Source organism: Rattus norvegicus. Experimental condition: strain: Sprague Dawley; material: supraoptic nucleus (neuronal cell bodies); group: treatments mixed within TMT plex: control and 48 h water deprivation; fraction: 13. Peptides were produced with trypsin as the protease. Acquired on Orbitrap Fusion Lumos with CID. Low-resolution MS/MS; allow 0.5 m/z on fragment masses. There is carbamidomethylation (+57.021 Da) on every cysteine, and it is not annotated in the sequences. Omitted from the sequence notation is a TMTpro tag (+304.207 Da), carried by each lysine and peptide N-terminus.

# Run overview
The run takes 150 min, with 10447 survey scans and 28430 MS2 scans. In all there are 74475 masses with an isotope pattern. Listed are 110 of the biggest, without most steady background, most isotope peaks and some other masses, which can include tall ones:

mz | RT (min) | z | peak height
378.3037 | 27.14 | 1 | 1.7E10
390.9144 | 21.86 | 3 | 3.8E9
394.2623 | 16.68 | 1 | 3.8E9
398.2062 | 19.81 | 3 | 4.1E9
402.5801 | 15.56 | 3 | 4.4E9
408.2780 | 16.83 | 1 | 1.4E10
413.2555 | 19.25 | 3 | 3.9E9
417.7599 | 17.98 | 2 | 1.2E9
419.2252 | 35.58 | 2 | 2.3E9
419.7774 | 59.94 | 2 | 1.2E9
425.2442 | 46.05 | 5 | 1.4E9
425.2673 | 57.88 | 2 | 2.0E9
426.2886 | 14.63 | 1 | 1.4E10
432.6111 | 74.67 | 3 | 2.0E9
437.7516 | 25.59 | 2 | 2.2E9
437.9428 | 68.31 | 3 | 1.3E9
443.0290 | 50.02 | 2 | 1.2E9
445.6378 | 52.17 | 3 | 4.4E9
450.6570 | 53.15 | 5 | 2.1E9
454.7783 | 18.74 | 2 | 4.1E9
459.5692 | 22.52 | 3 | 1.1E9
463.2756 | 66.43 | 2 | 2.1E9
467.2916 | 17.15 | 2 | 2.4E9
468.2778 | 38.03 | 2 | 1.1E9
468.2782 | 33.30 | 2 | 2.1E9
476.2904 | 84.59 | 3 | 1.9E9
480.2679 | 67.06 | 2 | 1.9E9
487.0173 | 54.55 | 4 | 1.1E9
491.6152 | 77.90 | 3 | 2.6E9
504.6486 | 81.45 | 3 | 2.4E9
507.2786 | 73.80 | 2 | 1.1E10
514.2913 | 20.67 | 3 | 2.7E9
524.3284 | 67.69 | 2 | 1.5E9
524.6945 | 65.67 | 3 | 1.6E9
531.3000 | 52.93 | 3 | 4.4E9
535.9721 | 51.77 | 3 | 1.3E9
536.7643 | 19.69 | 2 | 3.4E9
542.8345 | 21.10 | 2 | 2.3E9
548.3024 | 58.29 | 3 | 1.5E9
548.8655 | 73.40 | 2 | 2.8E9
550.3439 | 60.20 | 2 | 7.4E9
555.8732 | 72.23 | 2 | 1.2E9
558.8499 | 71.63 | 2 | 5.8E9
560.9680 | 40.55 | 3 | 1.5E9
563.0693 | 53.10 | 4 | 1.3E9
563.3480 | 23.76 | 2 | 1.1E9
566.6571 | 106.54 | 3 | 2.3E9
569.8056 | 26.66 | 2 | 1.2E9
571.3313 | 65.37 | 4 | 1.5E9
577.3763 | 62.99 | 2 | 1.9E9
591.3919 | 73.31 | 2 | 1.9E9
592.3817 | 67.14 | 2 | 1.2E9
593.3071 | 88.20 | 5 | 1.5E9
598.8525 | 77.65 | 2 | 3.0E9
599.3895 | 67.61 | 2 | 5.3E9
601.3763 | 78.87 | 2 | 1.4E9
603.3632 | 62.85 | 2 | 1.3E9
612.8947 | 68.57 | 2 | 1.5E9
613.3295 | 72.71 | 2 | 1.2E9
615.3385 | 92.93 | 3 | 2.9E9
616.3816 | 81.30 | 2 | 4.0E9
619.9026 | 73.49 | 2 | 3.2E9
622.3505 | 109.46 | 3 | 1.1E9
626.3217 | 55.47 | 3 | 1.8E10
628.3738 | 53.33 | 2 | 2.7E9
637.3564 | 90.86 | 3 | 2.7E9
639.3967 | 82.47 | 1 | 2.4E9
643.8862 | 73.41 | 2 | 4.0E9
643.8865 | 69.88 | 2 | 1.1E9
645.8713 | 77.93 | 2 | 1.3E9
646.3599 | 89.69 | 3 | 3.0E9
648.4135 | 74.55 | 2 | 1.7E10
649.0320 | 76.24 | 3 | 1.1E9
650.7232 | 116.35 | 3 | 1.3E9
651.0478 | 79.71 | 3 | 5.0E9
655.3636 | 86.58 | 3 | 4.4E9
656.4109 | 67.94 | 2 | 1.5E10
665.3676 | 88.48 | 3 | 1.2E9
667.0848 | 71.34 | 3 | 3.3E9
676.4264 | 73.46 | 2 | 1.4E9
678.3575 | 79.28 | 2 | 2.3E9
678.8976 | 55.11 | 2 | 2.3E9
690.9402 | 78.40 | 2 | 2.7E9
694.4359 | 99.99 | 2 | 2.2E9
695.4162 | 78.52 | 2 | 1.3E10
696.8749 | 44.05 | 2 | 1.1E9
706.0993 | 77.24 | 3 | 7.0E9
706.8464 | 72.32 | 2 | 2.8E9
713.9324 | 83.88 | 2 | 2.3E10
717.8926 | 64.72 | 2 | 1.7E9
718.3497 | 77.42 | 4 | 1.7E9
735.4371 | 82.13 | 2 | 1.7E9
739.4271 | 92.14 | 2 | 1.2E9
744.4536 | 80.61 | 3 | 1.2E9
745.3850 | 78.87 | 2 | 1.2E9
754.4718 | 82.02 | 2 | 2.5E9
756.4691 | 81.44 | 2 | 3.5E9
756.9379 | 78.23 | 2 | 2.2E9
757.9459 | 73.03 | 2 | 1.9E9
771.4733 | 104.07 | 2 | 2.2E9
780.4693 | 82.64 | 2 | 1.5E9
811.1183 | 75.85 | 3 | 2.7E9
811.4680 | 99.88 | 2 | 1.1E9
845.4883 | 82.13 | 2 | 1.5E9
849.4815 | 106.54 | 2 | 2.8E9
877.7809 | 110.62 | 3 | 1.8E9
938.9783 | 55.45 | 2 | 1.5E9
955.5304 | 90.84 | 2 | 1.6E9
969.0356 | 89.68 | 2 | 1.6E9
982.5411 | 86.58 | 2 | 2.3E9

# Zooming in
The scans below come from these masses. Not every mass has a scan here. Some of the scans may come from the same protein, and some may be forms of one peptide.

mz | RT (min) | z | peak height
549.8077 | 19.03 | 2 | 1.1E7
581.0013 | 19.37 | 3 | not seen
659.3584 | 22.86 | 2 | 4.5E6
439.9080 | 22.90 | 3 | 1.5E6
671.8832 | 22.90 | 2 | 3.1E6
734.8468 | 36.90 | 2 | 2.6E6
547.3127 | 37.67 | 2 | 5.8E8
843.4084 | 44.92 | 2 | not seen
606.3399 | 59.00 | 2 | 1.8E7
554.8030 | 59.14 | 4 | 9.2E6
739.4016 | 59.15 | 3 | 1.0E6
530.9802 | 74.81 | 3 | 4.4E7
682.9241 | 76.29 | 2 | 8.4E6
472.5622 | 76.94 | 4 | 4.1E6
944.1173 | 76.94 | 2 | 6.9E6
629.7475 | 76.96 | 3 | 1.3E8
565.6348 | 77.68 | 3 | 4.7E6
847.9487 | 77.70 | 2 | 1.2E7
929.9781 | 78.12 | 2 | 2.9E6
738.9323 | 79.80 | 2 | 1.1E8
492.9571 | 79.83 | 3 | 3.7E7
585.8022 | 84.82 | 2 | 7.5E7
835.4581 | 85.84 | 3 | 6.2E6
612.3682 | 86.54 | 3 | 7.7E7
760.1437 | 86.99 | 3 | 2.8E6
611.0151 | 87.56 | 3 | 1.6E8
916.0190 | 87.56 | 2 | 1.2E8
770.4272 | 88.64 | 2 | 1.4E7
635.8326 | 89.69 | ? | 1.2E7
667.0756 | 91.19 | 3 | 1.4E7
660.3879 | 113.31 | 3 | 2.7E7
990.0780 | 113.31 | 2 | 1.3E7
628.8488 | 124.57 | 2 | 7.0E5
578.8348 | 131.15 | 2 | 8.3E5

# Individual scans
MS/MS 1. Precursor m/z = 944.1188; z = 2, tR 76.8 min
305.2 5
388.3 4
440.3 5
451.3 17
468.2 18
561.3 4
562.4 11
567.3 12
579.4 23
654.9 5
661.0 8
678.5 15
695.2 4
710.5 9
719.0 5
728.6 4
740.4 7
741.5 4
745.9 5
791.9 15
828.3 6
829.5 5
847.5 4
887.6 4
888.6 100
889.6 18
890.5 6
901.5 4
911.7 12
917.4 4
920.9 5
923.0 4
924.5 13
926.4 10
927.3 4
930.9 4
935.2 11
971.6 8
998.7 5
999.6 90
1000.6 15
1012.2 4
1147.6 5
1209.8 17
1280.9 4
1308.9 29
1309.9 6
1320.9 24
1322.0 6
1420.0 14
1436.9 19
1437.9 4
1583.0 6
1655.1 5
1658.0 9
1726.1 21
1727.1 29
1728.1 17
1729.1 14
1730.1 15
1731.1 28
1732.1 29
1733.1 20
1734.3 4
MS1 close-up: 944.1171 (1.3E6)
Annotated peaks:
451.3: y1 +K
579.4: y2 +Q
678.5: y3 +V
888.6: y5 +PL
1320.9: y6 +K
661.0: y6 2+
1420.0: y7 +V
710.5: y7 2+
468.2: b1 +Y
567.3: b2 +V
999.6: b3 +K
1209.8: b5 +PL
1308.9: b6 +V
654.9: b6 2+
1436.9: b7 +Q
719.0: b7 2+
561.3: y2-H2O
562.4: y2-NH3
440.3: a1
971.6: a3
1280.9: a6
935.2: precursor-H2O 2+
889.6: y5 isotope
1000.6: b3 isotope
1309.9: b6 isotope
1322.0: y6 isotope
1437.9: b7 isotope
Suggested sequence: YVKPLVQK
Confidence: very high

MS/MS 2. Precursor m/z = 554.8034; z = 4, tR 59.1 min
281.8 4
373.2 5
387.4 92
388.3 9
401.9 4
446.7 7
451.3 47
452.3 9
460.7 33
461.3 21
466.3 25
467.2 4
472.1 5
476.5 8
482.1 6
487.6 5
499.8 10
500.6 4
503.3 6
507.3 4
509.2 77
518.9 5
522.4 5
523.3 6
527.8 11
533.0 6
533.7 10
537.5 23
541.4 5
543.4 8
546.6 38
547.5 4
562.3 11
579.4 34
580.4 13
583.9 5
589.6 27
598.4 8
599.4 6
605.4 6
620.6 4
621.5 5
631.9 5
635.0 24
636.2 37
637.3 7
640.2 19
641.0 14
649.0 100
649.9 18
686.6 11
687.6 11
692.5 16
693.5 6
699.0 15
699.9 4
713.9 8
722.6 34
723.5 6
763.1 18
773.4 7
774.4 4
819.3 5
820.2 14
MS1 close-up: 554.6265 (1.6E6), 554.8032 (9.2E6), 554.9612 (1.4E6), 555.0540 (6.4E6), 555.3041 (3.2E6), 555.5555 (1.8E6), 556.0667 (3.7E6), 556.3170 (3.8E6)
Annotated peaks:
451.3: y1 +K
579.4: y2 +Q
692.5: y3 +L
543.4: y6 2+ +HQQ
649.0: y8 2+ +PN
722.6: y9 2+ +F
527.8: y10 3+ +H
507.3: b2 +AM
636.2: b3 +E
773.4: b4 +H
387.4: b4 2+
460.7: b5 2+ +F
635.0: b8 2+ +PNH
699.0: b9 2+ +Q
763.1: b10 2+ +Q
546.6: b11 3+ +L
562.3: y2-NH3
509.2: b6 2+ or b10 3+
452.3: y1 isotope
580.4: y2 isotope
637.3: b3 isotope
693.5: y3 isotope
774.4: b4 isotope
Suggested sequence: AMEHFPNHQQLQK
Confidence: very high

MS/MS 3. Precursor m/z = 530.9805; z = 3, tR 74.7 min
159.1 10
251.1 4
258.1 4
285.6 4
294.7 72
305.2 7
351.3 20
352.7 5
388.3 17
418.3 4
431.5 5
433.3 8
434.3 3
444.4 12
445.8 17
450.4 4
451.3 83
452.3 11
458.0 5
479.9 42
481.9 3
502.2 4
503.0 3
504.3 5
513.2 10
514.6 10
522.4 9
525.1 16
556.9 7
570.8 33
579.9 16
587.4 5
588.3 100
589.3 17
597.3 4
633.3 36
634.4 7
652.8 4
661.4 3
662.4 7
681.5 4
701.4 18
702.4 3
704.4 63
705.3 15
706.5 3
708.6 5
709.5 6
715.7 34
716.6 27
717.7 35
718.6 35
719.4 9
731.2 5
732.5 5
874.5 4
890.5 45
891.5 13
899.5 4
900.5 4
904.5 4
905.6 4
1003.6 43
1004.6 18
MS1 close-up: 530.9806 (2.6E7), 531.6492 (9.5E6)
Annotated peaks:
451.3: y1 +K
588.3: y2 +H
294.7: y2 2+
701.4: y3 +L
351.3: y3 2+
444.4: y4 2+ +W
479.9: y5 2+ +A
579.9: y7 2+ +AE
504.3: b2 +QA
633.3: b3 +E
704.4: b4 +A
352.7: b4 2+
890.5: b5 +W
445.8: b5 2+
1003.6: b6 +L
570.8: b7 2+ +H
525.1: precursor-H2O 3+
159.1: imm(W)
452.3: y1 isotope
589.3: y2 isotope
634.4: b3 isotope
702.4: y3 isotope
705.3: b4 isotope
891.5: b5 isotope
1004.6: b6 isotope
Suggested sequence: QAEAWLHK
Confidence: very high

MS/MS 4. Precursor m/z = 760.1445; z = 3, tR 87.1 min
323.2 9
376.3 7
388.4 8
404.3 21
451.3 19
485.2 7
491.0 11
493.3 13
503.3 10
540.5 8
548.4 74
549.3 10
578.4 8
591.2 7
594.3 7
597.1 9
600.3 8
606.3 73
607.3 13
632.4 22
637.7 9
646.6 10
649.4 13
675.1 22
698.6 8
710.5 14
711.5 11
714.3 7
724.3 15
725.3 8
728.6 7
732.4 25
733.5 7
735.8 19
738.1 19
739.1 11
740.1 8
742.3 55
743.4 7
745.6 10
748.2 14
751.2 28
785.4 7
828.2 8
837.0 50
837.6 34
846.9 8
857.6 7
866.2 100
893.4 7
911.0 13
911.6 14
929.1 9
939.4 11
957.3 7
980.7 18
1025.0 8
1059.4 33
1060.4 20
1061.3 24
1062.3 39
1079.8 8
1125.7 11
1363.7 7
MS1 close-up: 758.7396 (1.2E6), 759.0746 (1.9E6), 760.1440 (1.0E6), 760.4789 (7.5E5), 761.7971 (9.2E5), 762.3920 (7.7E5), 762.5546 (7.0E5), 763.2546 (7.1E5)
Annotated peaks:
451.3: y1 +K
548.4: y2 +P
980.7: y3 +K
491.0: y3 2+
1079.8: y4 +V
540.5: y4 2+
597.1: y5 2+ +L
837.0: y10 2+
493.3: b2 +GM
606.3: b3 +I
600.3: b9 2+
866.2: b11 2+ +VK
828.2: y10-H2O 2+
578.4: a3
549.3: y2 isotope
607.3: b3 isotope
Suggested sequence: GMIPPGTQLVKPK
Confidence: very high

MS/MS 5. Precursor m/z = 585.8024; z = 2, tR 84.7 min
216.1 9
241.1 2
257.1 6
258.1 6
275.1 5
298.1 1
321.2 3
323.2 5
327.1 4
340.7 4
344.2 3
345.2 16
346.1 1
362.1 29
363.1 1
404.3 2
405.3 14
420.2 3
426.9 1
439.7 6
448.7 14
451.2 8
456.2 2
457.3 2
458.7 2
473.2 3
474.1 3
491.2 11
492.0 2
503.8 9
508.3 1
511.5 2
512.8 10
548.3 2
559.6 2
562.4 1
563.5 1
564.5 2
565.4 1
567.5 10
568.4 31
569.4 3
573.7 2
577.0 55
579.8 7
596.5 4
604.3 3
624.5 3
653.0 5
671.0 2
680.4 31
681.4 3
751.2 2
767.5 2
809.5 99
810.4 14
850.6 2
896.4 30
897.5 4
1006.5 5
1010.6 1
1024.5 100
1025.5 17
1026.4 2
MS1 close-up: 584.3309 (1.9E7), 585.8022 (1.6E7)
Annotated peaks:
275.1: y2 +QQ
362.1: y3 +S
491.2: y4 +E
604.3: y5 +L
751.2: y6 +F
420.2: b1 +D
567.5: b2 +F
680.4: b3 +L
809.5: b4 +E
896.4: b5 +S
1024.5: b6 +Q
257.1: y2-H2O
258.1: y2-NH3
344.2: y3-H2O
345.2: y3-NH3
473.2: y4-H2O
1006.5: b6-H2O
577.0: precursor-H2O 2+
363.1: y3 isotope
492.0: y4 isotope
681.4: b3 isotope
810.4: b4 isotope
897.5: b5 isotope
1025.5: b6 isotope
Suggested sequence: DFLESQQ
Confidence: very high

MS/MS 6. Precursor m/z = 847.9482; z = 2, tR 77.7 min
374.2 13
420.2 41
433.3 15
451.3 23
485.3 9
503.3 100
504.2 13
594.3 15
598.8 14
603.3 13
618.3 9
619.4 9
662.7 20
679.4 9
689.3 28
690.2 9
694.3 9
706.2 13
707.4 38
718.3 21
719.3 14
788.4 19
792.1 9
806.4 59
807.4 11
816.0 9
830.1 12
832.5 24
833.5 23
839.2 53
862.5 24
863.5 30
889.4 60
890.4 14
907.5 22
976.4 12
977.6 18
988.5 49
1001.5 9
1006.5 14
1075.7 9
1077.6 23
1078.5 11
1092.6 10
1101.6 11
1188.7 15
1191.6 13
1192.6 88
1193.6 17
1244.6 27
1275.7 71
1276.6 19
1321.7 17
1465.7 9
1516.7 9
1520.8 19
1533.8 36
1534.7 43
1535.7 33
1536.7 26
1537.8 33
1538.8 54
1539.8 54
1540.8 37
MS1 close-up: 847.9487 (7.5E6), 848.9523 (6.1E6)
Annotated peaks:
374.2: y3 +AQR
503.3: y4 +E
618.3: y5 +D
689.3: y6 +A
889.4: y8 +TV
988.5: y9 +V
1101.6: y10 +L
1188.7: y11 +S
1275.7: y12 +S
420.2: b1 +D
594.3: b3 +SS
707.4: b4 +L
806.4: b5 +V
907.5: b6 +T
1006.5: b7 +V
1077.6: b8 +A
1192.6: b9 +D
1321.7: b10 +E
1520.8: b12 +AQ
485.3: y4-H2O
679.4: a4
788.4: y7 or b5-H2O
839.2: precursor-H2O 2+
504.2: y4 isotope
690.2: y6 isotope
807.4: b5 isotope
890.4: y8 isotope
1078.5: b8 isotope
1193.6: b9 isotope
1276.6: y12 isotope
Suggested sequence: DSSLVTVADEAQR
Confidence: very high

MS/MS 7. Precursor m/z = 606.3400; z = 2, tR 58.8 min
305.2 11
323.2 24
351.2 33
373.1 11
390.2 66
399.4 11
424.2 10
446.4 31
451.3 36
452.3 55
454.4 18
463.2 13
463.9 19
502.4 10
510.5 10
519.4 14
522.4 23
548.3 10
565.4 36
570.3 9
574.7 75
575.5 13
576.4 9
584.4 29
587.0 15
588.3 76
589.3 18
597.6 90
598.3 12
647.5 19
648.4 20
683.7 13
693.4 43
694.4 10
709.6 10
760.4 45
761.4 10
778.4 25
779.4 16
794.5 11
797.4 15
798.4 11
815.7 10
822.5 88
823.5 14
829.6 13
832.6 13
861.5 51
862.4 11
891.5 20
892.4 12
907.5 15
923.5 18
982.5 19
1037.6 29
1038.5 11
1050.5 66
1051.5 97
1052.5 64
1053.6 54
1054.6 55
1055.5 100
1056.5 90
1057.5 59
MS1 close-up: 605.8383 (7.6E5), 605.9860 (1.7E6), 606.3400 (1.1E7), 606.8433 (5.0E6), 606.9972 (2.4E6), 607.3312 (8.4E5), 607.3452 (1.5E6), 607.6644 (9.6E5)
Annotated peaks:
390.2: y3 +TNR
519.4: y4 +E
760.4: y6 +LQ
452.3: b1 +F
565.4: b2 +L
693.4: b3 +Q
822.5: b4 +E
923.5: b5 +T
1037.6: b6 +N
373.1: y3-NH3
794.5: a4
597.6: precursor-H2O 2+
694.4: b3 isotope
761.4: y6 isotope
823.5: b4 isotope
1038.5: b6 isotope
Suggested sequence: FLQETNR
Confidence: very high

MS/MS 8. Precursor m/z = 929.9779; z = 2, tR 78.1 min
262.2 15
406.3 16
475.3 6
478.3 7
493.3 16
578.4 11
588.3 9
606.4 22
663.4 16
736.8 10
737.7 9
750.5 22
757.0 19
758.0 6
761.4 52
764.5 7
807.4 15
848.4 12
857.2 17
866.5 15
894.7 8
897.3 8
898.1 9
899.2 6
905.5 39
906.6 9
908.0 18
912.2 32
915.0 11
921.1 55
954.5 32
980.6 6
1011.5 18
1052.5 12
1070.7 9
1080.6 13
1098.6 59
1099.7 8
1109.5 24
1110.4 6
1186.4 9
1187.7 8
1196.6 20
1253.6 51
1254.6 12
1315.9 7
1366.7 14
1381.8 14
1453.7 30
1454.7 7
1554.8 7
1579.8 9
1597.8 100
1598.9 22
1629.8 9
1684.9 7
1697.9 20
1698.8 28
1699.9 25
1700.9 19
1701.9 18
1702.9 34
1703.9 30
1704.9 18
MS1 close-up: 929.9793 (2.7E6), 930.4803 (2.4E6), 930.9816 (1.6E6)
Annotated peaks:
262.2: y2 +SR
478.3: y4 +TD
761.4: y7 +PSV
848.4: y8 +S
905.5: y9 +G
1052.5: y10 +F
1109.5: y11 +G
1196.6: y12 +S
1253.6: y13 +G
1366.7: y14 +L
1453.7: y15 +S
406.3: b1 +T
493.3: b2 +S
606.4: b3 +L
663.4: b4 +G
750.5: b5 +S
807.4: b6 +G
954.5: b7 +F
1011.5: b8 +G
1098.6: b9 +S
1381.8: b12 +PSV
1597.8: b14 +TD
1684.9: b15 +S
475.3: b2-H2O
588.3: b3-H2O
1080.6: b9-H2O
1579.8: b14-H2O
578.4: a3
921.1: precursor-H2O 2+
906.6: y9 isotope
1099.7: b9 isotope
1110.4: y11 isotope
1254.6: y13 isotope
1454.7: y15 isotope
1598.9: b14 isotope
Suggested sequence: TSLGSGFGSPSVTDSR
Confidence: very high

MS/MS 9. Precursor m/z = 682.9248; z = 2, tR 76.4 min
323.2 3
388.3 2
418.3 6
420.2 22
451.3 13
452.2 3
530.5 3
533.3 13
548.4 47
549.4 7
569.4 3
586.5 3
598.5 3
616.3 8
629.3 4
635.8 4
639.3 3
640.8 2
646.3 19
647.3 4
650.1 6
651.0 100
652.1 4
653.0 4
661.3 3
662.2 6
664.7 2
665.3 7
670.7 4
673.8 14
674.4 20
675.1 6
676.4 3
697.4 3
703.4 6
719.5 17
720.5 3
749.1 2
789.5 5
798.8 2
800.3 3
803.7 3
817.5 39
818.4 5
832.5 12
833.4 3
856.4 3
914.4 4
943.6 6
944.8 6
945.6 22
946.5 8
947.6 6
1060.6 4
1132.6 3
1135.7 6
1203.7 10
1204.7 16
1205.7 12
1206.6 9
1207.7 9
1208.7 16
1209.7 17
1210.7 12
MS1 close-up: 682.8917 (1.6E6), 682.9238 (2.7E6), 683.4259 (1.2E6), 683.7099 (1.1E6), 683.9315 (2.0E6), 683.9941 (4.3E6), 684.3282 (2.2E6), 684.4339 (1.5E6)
Annotated peaks:
451.3: y1 +K
548.4: y2 +P
662.2: y3 +N
719.5: y4 +G
832.5: y5 +L
945.6: y6 +I
420.2: b1 +D
533.3: b2 +I
646.3: b3 +L
703.4: b4 +G
817.5: b5 +N
914.4: b6 +P
789.5: a5
673.8: precursor-H2O 2+
452.2: y1 isotope
549.4: y2 isotope
647.3: b3 isotope
720.5: y4 isotope
818.4: b5 isotope
833.4: y5 isotope
946.5: y6 isotope
Suggested sequence: DILGNPK
Confidence: high
Next best: DLLGNPK [very low]

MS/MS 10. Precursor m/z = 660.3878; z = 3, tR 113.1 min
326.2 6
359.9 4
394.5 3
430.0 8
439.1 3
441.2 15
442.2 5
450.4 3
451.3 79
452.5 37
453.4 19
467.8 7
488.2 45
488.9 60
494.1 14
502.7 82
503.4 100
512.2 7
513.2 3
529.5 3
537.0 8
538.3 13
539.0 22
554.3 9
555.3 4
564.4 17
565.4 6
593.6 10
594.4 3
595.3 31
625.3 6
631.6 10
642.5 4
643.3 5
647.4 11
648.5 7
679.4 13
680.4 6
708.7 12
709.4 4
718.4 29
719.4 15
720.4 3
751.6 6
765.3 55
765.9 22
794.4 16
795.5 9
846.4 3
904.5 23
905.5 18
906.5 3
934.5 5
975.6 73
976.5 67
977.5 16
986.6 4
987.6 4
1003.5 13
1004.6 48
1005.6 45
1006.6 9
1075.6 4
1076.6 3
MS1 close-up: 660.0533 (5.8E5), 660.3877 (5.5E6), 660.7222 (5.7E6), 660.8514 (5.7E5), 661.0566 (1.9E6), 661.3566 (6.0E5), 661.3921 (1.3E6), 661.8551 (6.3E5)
Annotated peaks:
451.3: y1 +K
564.4: y2 +L
679.4: y3 +D
794.4: y4 +D
1004.6: y6 +PL
502.7: y6 2+
1075.6: y7 +A
538.3: y7 2+
631.6: y8 2+ +W
647.4: b4
718.4: b5 +A
904.5: b6 +W
975.6: b7 +A
488.2: b7 2+
537.0: b8 2+ +P
593.6: b9 2+ +L
708.7: b11 2+ +DD
765.3: b12 2+ +L
986.6: y6-H2O
565.4: y2 isotope
680.4: y3 isotope
719.4: b5 isotope
795.5: y4 isotope
Suggested sequence: SVGVAWAPLDDLK
Confidence: very high

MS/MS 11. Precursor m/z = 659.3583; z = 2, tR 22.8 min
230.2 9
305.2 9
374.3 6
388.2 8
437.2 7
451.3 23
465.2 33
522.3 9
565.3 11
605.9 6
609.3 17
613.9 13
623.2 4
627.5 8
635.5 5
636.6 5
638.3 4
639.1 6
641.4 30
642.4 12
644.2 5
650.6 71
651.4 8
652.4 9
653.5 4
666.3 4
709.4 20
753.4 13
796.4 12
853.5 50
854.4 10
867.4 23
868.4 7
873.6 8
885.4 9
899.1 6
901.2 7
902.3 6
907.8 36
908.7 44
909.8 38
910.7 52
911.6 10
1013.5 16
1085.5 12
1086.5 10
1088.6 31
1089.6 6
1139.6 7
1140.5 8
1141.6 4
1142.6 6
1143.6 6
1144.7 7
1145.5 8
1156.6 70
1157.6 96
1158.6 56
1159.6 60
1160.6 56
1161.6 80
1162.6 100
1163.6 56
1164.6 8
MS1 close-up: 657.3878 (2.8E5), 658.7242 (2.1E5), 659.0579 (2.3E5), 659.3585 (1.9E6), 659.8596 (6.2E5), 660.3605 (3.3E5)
Annotated peaks:
451.3: y1 +K
565.3: y2 +N
652.4: y3 +S
709.4: y4 +G
796.4: y5 +S
853.5: y6 +G
465.2: b1 +C
522.3: b2 +G
609.3: b3 +S
666.3: b4 +G
753.4: b5 +S
867.4: b6 +N
437.2: a1
638.3: a4
650.6: precursor-H2O 2+
653.5: y3 isotope
854.4: y6 isotope
868.4: b6 isotope
Suggested sequence: CGSGSNK
Confidence: very high

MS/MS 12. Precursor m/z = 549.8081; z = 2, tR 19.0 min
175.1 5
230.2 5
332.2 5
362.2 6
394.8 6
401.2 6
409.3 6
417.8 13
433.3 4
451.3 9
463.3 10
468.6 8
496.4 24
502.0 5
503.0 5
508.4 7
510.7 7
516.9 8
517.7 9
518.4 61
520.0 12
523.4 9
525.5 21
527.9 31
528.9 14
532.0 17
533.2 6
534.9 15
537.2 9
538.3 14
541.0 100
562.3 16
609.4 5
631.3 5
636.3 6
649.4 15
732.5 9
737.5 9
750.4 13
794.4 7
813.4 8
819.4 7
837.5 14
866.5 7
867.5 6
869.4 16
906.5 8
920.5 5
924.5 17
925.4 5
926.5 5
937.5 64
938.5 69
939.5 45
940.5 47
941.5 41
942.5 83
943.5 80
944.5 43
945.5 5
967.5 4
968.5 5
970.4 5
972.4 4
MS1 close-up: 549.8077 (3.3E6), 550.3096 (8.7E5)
Annotated peaks:
175.1: y1 +R
537.2: y5
636.3: y6 +V
737.5: y7 +T
362.2: b1 +G
463.3: b2 +T
562.3: b3 +V
649.4: b4 +S
750.4: b5 +T
837.5: b6 +S
924.5: b7 +S
332.2: y3-NH3
433.3: y4-NH3
631.3: b4-H2O
732.5: b5-H2O
819.4: b6-H2O
906.5: b7-H2O
541.0: precursor-H2O 2+
925.4: b7 isotope
Suggested sequence: GTVSTSSR
Confidence: very high

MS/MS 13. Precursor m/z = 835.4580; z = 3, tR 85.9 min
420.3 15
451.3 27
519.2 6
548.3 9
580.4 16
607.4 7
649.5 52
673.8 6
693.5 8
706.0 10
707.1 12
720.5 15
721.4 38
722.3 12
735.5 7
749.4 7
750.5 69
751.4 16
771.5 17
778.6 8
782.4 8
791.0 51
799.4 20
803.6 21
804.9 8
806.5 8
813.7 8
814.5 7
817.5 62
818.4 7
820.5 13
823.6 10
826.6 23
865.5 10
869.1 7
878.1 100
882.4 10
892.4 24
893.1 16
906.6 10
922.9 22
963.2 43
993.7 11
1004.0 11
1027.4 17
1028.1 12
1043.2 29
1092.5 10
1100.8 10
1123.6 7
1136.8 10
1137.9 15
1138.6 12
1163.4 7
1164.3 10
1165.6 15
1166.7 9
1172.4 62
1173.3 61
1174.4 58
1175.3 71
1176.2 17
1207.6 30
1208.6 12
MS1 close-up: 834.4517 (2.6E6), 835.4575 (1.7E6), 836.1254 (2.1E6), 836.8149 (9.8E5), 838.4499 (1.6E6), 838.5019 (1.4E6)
Annotated peaks:
451.3: y1 +K
580.4: y2 +E
693.5: y3 +I
750.5: y4 +G
865.5: y5 +D
649.5: y6 2+ +K
707.1: y7 2+ +D
771.5: y8 2+ +E
892.4: y10 2+ +IE
993.7: y12 2+ +SD
1043.2: y13 2+ +V
420.3: b1 +D
519.2: b2 +V
721.4: b4 +SD
1092.5: b7 +IEE
1207.6: b8 +D
820.5: b9 2+ +K
878.1: b10 2+ +D
906.6: b11 2+ +G
963.2: b12 2+ +I
1027.4: b13 2+ +E
869.1: b10-H2O 2+
806.5: a5
722.3: b4 isotope
751.4: y4 isotope
1208.6: b8 isotope
Suggested sequence: DVSDIEEDKDGIEK
Confidence: very high

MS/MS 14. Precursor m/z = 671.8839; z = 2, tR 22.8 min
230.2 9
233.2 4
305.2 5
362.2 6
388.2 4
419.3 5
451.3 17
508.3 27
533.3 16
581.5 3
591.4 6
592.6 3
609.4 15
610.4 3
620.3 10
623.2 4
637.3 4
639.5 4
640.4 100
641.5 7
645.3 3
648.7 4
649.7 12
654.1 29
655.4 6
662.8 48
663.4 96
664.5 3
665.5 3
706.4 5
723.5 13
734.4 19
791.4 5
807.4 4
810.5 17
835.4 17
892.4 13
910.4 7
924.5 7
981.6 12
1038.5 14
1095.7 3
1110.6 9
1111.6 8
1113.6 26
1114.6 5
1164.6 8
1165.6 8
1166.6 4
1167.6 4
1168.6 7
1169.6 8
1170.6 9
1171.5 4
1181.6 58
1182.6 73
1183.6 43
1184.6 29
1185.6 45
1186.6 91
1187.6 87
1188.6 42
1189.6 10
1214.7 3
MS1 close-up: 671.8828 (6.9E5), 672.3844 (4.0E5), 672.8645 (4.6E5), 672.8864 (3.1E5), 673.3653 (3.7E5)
Annotated peaks:
451.3: y1 +K
508.3: y2 +G
609.4: y3 +T
723.5: y4 +N
810.5: y5 +S
924.5: y6 +N
981.6: y7 +G
362.2: b1 +G
419.3: b2 +G
533.3: b3 +N
620.3: b4 +S
734.4: b5 +N
835.4: b6 +T
892.4: b7 +G
591.4: y3-H2O
662.8: precursor-H2O 2+
610.4: y3 isotope
Suggested sequence: GGNSNTGK
Confidence: very high

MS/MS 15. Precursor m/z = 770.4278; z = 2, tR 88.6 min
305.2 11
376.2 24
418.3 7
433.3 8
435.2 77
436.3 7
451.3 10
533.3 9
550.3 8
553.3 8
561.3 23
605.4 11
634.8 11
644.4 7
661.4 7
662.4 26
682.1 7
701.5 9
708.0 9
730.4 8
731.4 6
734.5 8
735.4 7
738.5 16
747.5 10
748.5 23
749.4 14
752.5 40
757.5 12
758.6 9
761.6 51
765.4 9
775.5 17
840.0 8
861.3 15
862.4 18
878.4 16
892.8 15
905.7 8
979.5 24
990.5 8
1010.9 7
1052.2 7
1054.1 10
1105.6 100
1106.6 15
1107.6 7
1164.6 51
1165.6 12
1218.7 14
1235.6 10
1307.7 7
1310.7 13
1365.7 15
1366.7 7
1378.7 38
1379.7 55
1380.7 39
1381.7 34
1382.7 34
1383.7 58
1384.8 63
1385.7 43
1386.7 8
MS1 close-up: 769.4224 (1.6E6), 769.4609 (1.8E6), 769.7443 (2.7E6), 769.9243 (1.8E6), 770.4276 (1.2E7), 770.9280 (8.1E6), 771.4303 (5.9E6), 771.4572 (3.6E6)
Annotated peaks:
435.2: y3 +LFR
550.3: y4 +D
765.4: y6 +SQ
878.4: y7 +L
979.5: y8 +T
1164.6: y10 +GQ
376.2: b1 +A
433.3: b2 +G
561.3: b3 +Q
662.4: b4 +T
775.5: b5 +L
862.4: b6 +S
990.5: b7 +Q
1105.6: b8 +D
1218.7: b9 +L
1365.7: b10 +F
305.2: y2-NH3
418.3: y3-NH3
661.4: y5-NH3
644.4: b4-H2O
757.5: b5-H2O
533.3: a3 or y4-NH3
761.6: precursor-H2O 2+
436.3: y3 isotope
1106.6: b8 isotope
1165.6: y10 isotope
1366.7: b10 isotope
Suggested sequence: AGQTLSQDLFR
Confidence: very high

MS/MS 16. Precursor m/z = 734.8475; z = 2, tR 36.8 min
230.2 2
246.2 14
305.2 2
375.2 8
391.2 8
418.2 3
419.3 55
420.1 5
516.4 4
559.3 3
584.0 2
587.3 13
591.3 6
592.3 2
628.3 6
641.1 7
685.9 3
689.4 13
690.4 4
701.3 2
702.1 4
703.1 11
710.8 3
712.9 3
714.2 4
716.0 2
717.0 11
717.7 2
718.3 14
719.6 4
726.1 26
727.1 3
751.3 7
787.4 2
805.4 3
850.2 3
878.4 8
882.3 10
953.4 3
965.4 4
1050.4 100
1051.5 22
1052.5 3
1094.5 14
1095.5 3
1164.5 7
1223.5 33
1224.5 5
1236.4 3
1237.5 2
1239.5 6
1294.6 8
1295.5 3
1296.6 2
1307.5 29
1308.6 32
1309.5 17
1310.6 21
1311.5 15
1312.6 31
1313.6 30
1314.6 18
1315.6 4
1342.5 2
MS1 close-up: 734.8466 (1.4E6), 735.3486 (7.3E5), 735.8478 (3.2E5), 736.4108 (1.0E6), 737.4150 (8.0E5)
Annotated peaks:
246.2: y2 +AR
375.2: y3 +E
591.3: y5 +SE
751.3: y6 +C
882.3: y7 +M
953.4: y8 +A
1050.4: y9 +P
419.3: b1 +N
516.4: b2 +P
587.3: b3 +A
718.3: b4 +M
878.4: b5 +C
965.4: b6 +S
1094.5: b7 +E
1223.5: b8 +E
1294.6: b9 +A
701.3: b4-NH3
391.2: a1
559.3: a3
726.1: precursor-H2O 2+
420.1: b1 isotope
592.3: y5 isotope
1051.5: y9 isotope
1095.5: b7 isotope
1224.5: b8 isotope
1295.5: b9 isotope
Suggested sequence: NPAMCSEEAR
Confidence: very high

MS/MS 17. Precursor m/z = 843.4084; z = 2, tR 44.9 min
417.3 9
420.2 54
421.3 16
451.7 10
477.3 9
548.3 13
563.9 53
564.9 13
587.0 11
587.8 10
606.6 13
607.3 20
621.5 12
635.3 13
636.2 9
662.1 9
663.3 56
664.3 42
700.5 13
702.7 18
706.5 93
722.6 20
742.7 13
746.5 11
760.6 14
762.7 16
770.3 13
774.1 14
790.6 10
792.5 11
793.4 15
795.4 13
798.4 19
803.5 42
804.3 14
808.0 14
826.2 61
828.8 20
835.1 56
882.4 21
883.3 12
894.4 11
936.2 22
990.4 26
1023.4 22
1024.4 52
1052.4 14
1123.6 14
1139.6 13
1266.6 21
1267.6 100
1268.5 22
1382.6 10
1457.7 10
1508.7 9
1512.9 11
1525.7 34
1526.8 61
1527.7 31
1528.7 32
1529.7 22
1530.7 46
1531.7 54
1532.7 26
Annotated peaks:
663.3: y7
792.5: y8 +E
1266.6: y13
420.2: b1 +D
477.3: b2 +G
635.3: b4 +SA
795.4: b5 +C
894.4: b6 +V
1023.4: b7 +E
607.3: a4
1052.4: a8
421.3: b1 isotope
Suggested sequence: DGSACVEGSGSSLR
Confidence: very high

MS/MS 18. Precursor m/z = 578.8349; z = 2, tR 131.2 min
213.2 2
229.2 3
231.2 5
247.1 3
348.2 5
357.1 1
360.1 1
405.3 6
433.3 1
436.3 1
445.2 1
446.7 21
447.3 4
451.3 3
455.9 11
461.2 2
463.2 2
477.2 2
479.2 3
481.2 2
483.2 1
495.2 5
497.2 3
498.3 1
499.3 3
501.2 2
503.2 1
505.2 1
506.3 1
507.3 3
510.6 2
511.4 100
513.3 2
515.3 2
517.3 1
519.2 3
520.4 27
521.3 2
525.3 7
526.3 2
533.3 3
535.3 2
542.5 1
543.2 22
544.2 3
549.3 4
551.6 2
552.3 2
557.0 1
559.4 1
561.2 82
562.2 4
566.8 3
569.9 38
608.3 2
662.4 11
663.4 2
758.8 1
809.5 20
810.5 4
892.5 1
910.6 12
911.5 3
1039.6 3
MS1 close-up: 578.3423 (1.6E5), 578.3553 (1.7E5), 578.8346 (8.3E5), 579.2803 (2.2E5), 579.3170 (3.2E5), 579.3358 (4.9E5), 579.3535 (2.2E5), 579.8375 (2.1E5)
Annotated peaks:
247.1: y2 +EV
348.2: y3 +T
495.2: y4 +F
549.3: b2 +ML
662.4: b3 +L
809.5: b4 +F
910.6: b5 +T
1039.6: b6 +E
229.2: y2-H2O
569.9: precursor-H2O 2+
663.4: b3 isotope
810.5: b4 isotope
911.5: b5 isotope
Suggested sequence: MLLFTEV
Confidence: very high

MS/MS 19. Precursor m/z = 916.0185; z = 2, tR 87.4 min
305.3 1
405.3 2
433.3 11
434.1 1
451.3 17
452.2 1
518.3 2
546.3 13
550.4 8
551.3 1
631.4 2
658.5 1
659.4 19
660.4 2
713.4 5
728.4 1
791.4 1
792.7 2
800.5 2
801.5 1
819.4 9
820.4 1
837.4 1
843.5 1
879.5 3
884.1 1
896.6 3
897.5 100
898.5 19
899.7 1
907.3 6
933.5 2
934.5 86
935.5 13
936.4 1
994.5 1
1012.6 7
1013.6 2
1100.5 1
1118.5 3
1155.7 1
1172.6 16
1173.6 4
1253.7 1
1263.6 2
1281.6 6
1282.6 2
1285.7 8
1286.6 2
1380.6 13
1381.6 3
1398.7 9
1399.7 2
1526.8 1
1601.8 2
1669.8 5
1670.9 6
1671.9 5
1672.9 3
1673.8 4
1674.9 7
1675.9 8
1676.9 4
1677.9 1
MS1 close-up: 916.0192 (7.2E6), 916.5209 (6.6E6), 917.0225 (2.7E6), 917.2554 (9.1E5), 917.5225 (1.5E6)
Annotated peaks:
451.3: y1 +K
550.4: y2 +V
713.4: y3 +Y
800.5: y4 +S
897.5: y5 +P
1012.6: y6 +D
1172.6: y7 +C
1285.7: y8 +I
1398.7: y9 +L
433.3: b1 +Q
546.3: b2 +L
659.4: b3 +I
819.4: b4 +C
934.5: b5 +D
1118.5: b7 +PS
1281.6: b8 +Y
1380.6: b9 +V
879.5: y5-H2O
1100.5: b7-H2O
1263.6: b8-H2O
405.3: a1
518.3: a2
631.4: a3
434.1: b1 isotope
452.2: y1 isotope
551.3: y2 isotope
660.4: b3 isotope
820.4: b4 isotope
898.5: y5 isotope
935.5: b5 isotope
1173.6: y7 isotope
1282.6: b8 isotope
1286.6: y8 isotope
1381.6: b9 isotope
1399.7: y9 isotope
Suggested sequence: QLICDPSYVK
Confidence: very high

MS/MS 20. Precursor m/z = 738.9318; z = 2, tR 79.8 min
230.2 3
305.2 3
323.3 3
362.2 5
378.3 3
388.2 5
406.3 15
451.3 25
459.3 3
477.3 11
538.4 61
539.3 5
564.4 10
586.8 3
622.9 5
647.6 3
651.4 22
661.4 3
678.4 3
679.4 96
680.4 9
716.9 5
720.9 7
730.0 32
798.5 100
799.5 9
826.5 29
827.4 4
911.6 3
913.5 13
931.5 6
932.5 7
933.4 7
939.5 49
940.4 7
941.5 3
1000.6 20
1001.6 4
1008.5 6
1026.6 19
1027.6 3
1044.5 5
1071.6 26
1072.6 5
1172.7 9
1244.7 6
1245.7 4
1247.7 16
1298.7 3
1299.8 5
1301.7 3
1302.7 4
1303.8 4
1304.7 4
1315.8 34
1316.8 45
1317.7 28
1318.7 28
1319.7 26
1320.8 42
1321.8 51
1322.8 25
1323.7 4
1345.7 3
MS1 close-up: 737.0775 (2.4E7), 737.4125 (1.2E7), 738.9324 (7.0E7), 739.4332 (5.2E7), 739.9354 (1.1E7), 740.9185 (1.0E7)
Annotated peaks:
451.3: y1 +K
538.4: y2 +S
651.4: y3 +I
798.5: y4 +F
913.5: y5 +D
1000.6: y6 +S
1071.6: y7 +A
406.3: b1 +T
477.3: b2 +A
564.4: b3 +S
679.4: b4 +D
826.5: b5 +F
939.5: b6 +I
1026.6: b7 +S
459.3: b2-H2O
661.4: b4-H2O
1008.5: b7-H2O
378.3: a1
911.6: a6
730.0: precursor-H2O 2+
539.3: y2 isotope
680.4: b4 isotope
799.5: y4 isotope
827.4: b5 isotope
940.4: b6 isotope
1001.6: y6 isotope
1027.6: b7 isotope
1072.6: y7 isotope
Suggested sequence: TASDFISK
Confidence: very high

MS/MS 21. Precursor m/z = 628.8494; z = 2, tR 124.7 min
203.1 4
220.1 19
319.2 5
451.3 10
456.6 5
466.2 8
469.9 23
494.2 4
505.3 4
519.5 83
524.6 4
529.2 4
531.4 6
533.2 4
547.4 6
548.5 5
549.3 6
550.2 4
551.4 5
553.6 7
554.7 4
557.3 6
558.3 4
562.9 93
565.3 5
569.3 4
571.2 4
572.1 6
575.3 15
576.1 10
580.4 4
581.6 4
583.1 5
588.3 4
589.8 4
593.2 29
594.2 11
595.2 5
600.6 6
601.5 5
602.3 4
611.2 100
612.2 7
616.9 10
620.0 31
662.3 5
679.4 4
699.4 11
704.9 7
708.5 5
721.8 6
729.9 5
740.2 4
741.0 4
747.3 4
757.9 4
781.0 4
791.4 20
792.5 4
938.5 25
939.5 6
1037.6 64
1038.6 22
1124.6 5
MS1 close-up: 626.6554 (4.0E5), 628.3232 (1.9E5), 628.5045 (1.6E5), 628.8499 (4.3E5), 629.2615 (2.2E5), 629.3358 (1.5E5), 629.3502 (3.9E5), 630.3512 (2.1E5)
Annotated peaks:
220.1: y2 +SN
319.2: y3 +V
466.2: y4 +F
549.3: b2 +LM
662.3: b3 +L
791.4: b4 +E
938.5: b5 +F
1037.6: b6 +V
1124.6: b7 +S
203.1: y2-NH3
531.4: b2-H2O
620.0: precursor-H2O 2+
792.5: b4 isotope
939.5: b5 isotope
1038.6: b6 isotope
Suggested sequence: LMLEFVSN
Confidence: very high

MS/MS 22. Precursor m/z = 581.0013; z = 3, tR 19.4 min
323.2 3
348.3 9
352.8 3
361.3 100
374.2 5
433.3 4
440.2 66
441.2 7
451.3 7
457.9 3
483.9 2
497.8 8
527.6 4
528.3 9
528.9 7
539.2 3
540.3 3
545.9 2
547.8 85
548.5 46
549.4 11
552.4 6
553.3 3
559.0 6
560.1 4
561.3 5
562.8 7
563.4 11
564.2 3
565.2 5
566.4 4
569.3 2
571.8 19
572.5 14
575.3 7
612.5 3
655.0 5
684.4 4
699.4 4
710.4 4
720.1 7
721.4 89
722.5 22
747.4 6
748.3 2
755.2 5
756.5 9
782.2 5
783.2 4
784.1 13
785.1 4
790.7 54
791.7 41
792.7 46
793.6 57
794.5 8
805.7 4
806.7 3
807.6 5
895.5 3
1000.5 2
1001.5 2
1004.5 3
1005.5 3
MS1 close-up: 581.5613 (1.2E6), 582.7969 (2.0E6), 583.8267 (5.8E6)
Annotated peaks:
747.4: y7
655.0: y9 2+ +KE
497.8: b3 2+ +QKE
548.5: b4 2+ +T
612.5: b5 2+ +Q
684.4: b7 2+ +SG
784.1: b9 2+ +AQ
748.3: y7 isotope
Suggested sequence: QKETQSGAQR
Confidence: high

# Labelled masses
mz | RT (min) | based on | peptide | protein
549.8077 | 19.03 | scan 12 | GTVSTSSR | Mycbp2
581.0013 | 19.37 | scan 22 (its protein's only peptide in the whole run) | QKETQSGAQR | Ptprt (rests on one peptide)
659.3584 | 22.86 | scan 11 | CGSGSNK | Gsn
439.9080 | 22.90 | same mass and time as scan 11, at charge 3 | CGSGSNK | Gsn
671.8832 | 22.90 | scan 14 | GGNSNTGK | Coch
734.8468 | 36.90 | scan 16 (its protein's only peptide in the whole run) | NPAMCSEEAR | Xiap (rests on one peptide)
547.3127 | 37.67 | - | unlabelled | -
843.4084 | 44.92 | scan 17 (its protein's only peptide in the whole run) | DGSACVEGSGSSLR | Rnf213 (rests on one peptide)
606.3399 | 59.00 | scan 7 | FLQETNR | a variant or close relative of Cul4a
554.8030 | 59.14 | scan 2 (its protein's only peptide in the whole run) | AMEHFPNHQQLQK | Zyg11b (rests on one peptide)
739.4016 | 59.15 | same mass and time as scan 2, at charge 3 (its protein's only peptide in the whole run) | AMEHFPNHQQLQK | Zyg11b (rests on one peptide)
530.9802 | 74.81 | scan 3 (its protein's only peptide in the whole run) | QAEAWLHK | Tsfm (rests on one peptide)
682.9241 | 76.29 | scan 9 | DILGNPK | Samd9l
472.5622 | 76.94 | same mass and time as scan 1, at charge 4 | YVKPLVQK | Coch
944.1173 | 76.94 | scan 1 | YVKPLVQK | Coch
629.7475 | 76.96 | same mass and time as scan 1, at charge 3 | YVKPLVQK | Coch
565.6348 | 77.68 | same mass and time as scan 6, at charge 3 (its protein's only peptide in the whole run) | DSSLVTVADEAQR | Zdbf2 (rests on one peptide)
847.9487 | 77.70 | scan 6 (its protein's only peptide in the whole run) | DSSLVTVADEAQR | Zdbf2 (rests on one peptide)
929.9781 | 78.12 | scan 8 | TSLGSGFGSPSVTDSR | Pkp4
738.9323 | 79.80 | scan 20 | TASDFISK | Gsn
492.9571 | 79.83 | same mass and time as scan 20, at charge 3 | TASDFISK | Gsn
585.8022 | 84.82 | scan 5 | DFLESQQ | Coch
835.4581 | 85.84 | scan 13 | DVSDIEEDKDGIEK | Hk2
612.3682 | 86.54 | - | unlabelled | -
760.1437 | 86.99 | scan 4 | GMIPPGTQLVKPK | Mycbp2
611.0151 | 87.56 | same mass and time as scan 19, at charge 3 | QLICDPSYVK | Gdi2
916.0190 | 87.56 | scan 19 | QLICDPSYVK | Gdi2
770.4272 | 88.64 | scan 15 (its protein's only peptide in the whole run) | AGQTLSQDLFR | Hibch (rests on one peptide)
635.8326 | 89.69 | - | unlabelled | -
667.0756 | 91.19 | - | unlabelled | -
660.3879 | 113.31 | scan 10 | SVGVAWAPLDDLK | Coch
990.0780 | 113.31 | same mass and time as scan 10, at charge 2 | SVGVAWAPLDDLK | Coch
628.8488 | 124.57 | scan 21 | LMLEFVSN | Coch
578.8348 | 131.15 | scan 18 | MLLFTEV | Gdi2

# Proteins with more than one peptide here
- Scans 1, 5, 10, 14 and 21: 5 peptides of Cochlin (Coch, A0ABK0LJ20). These scans cover residues 264-271, 367-374, 410-417, 523-535 and 569-575 of its 575 residues.
- Scans 4 and 12: 2 peptides of RCR-type E3 ubiquitin transferase (Mycbp2, A0A8I6A2N3). These scans cover residues 2562-2574 and 2908-2915 of its 4865 residues.
- Scans 11 and 20: 2 peptides of Gelsolin (Gsn, Q68FP1). These scans cover residues 226-232 and 359-366 of its 780 residues.
- Scans 18 and 19: 2 peptides of Rab GDP dissociation inhibitor beta (Gdi2, P50399). These scans cover residues 90-96 and 279-288 of its 445 residues.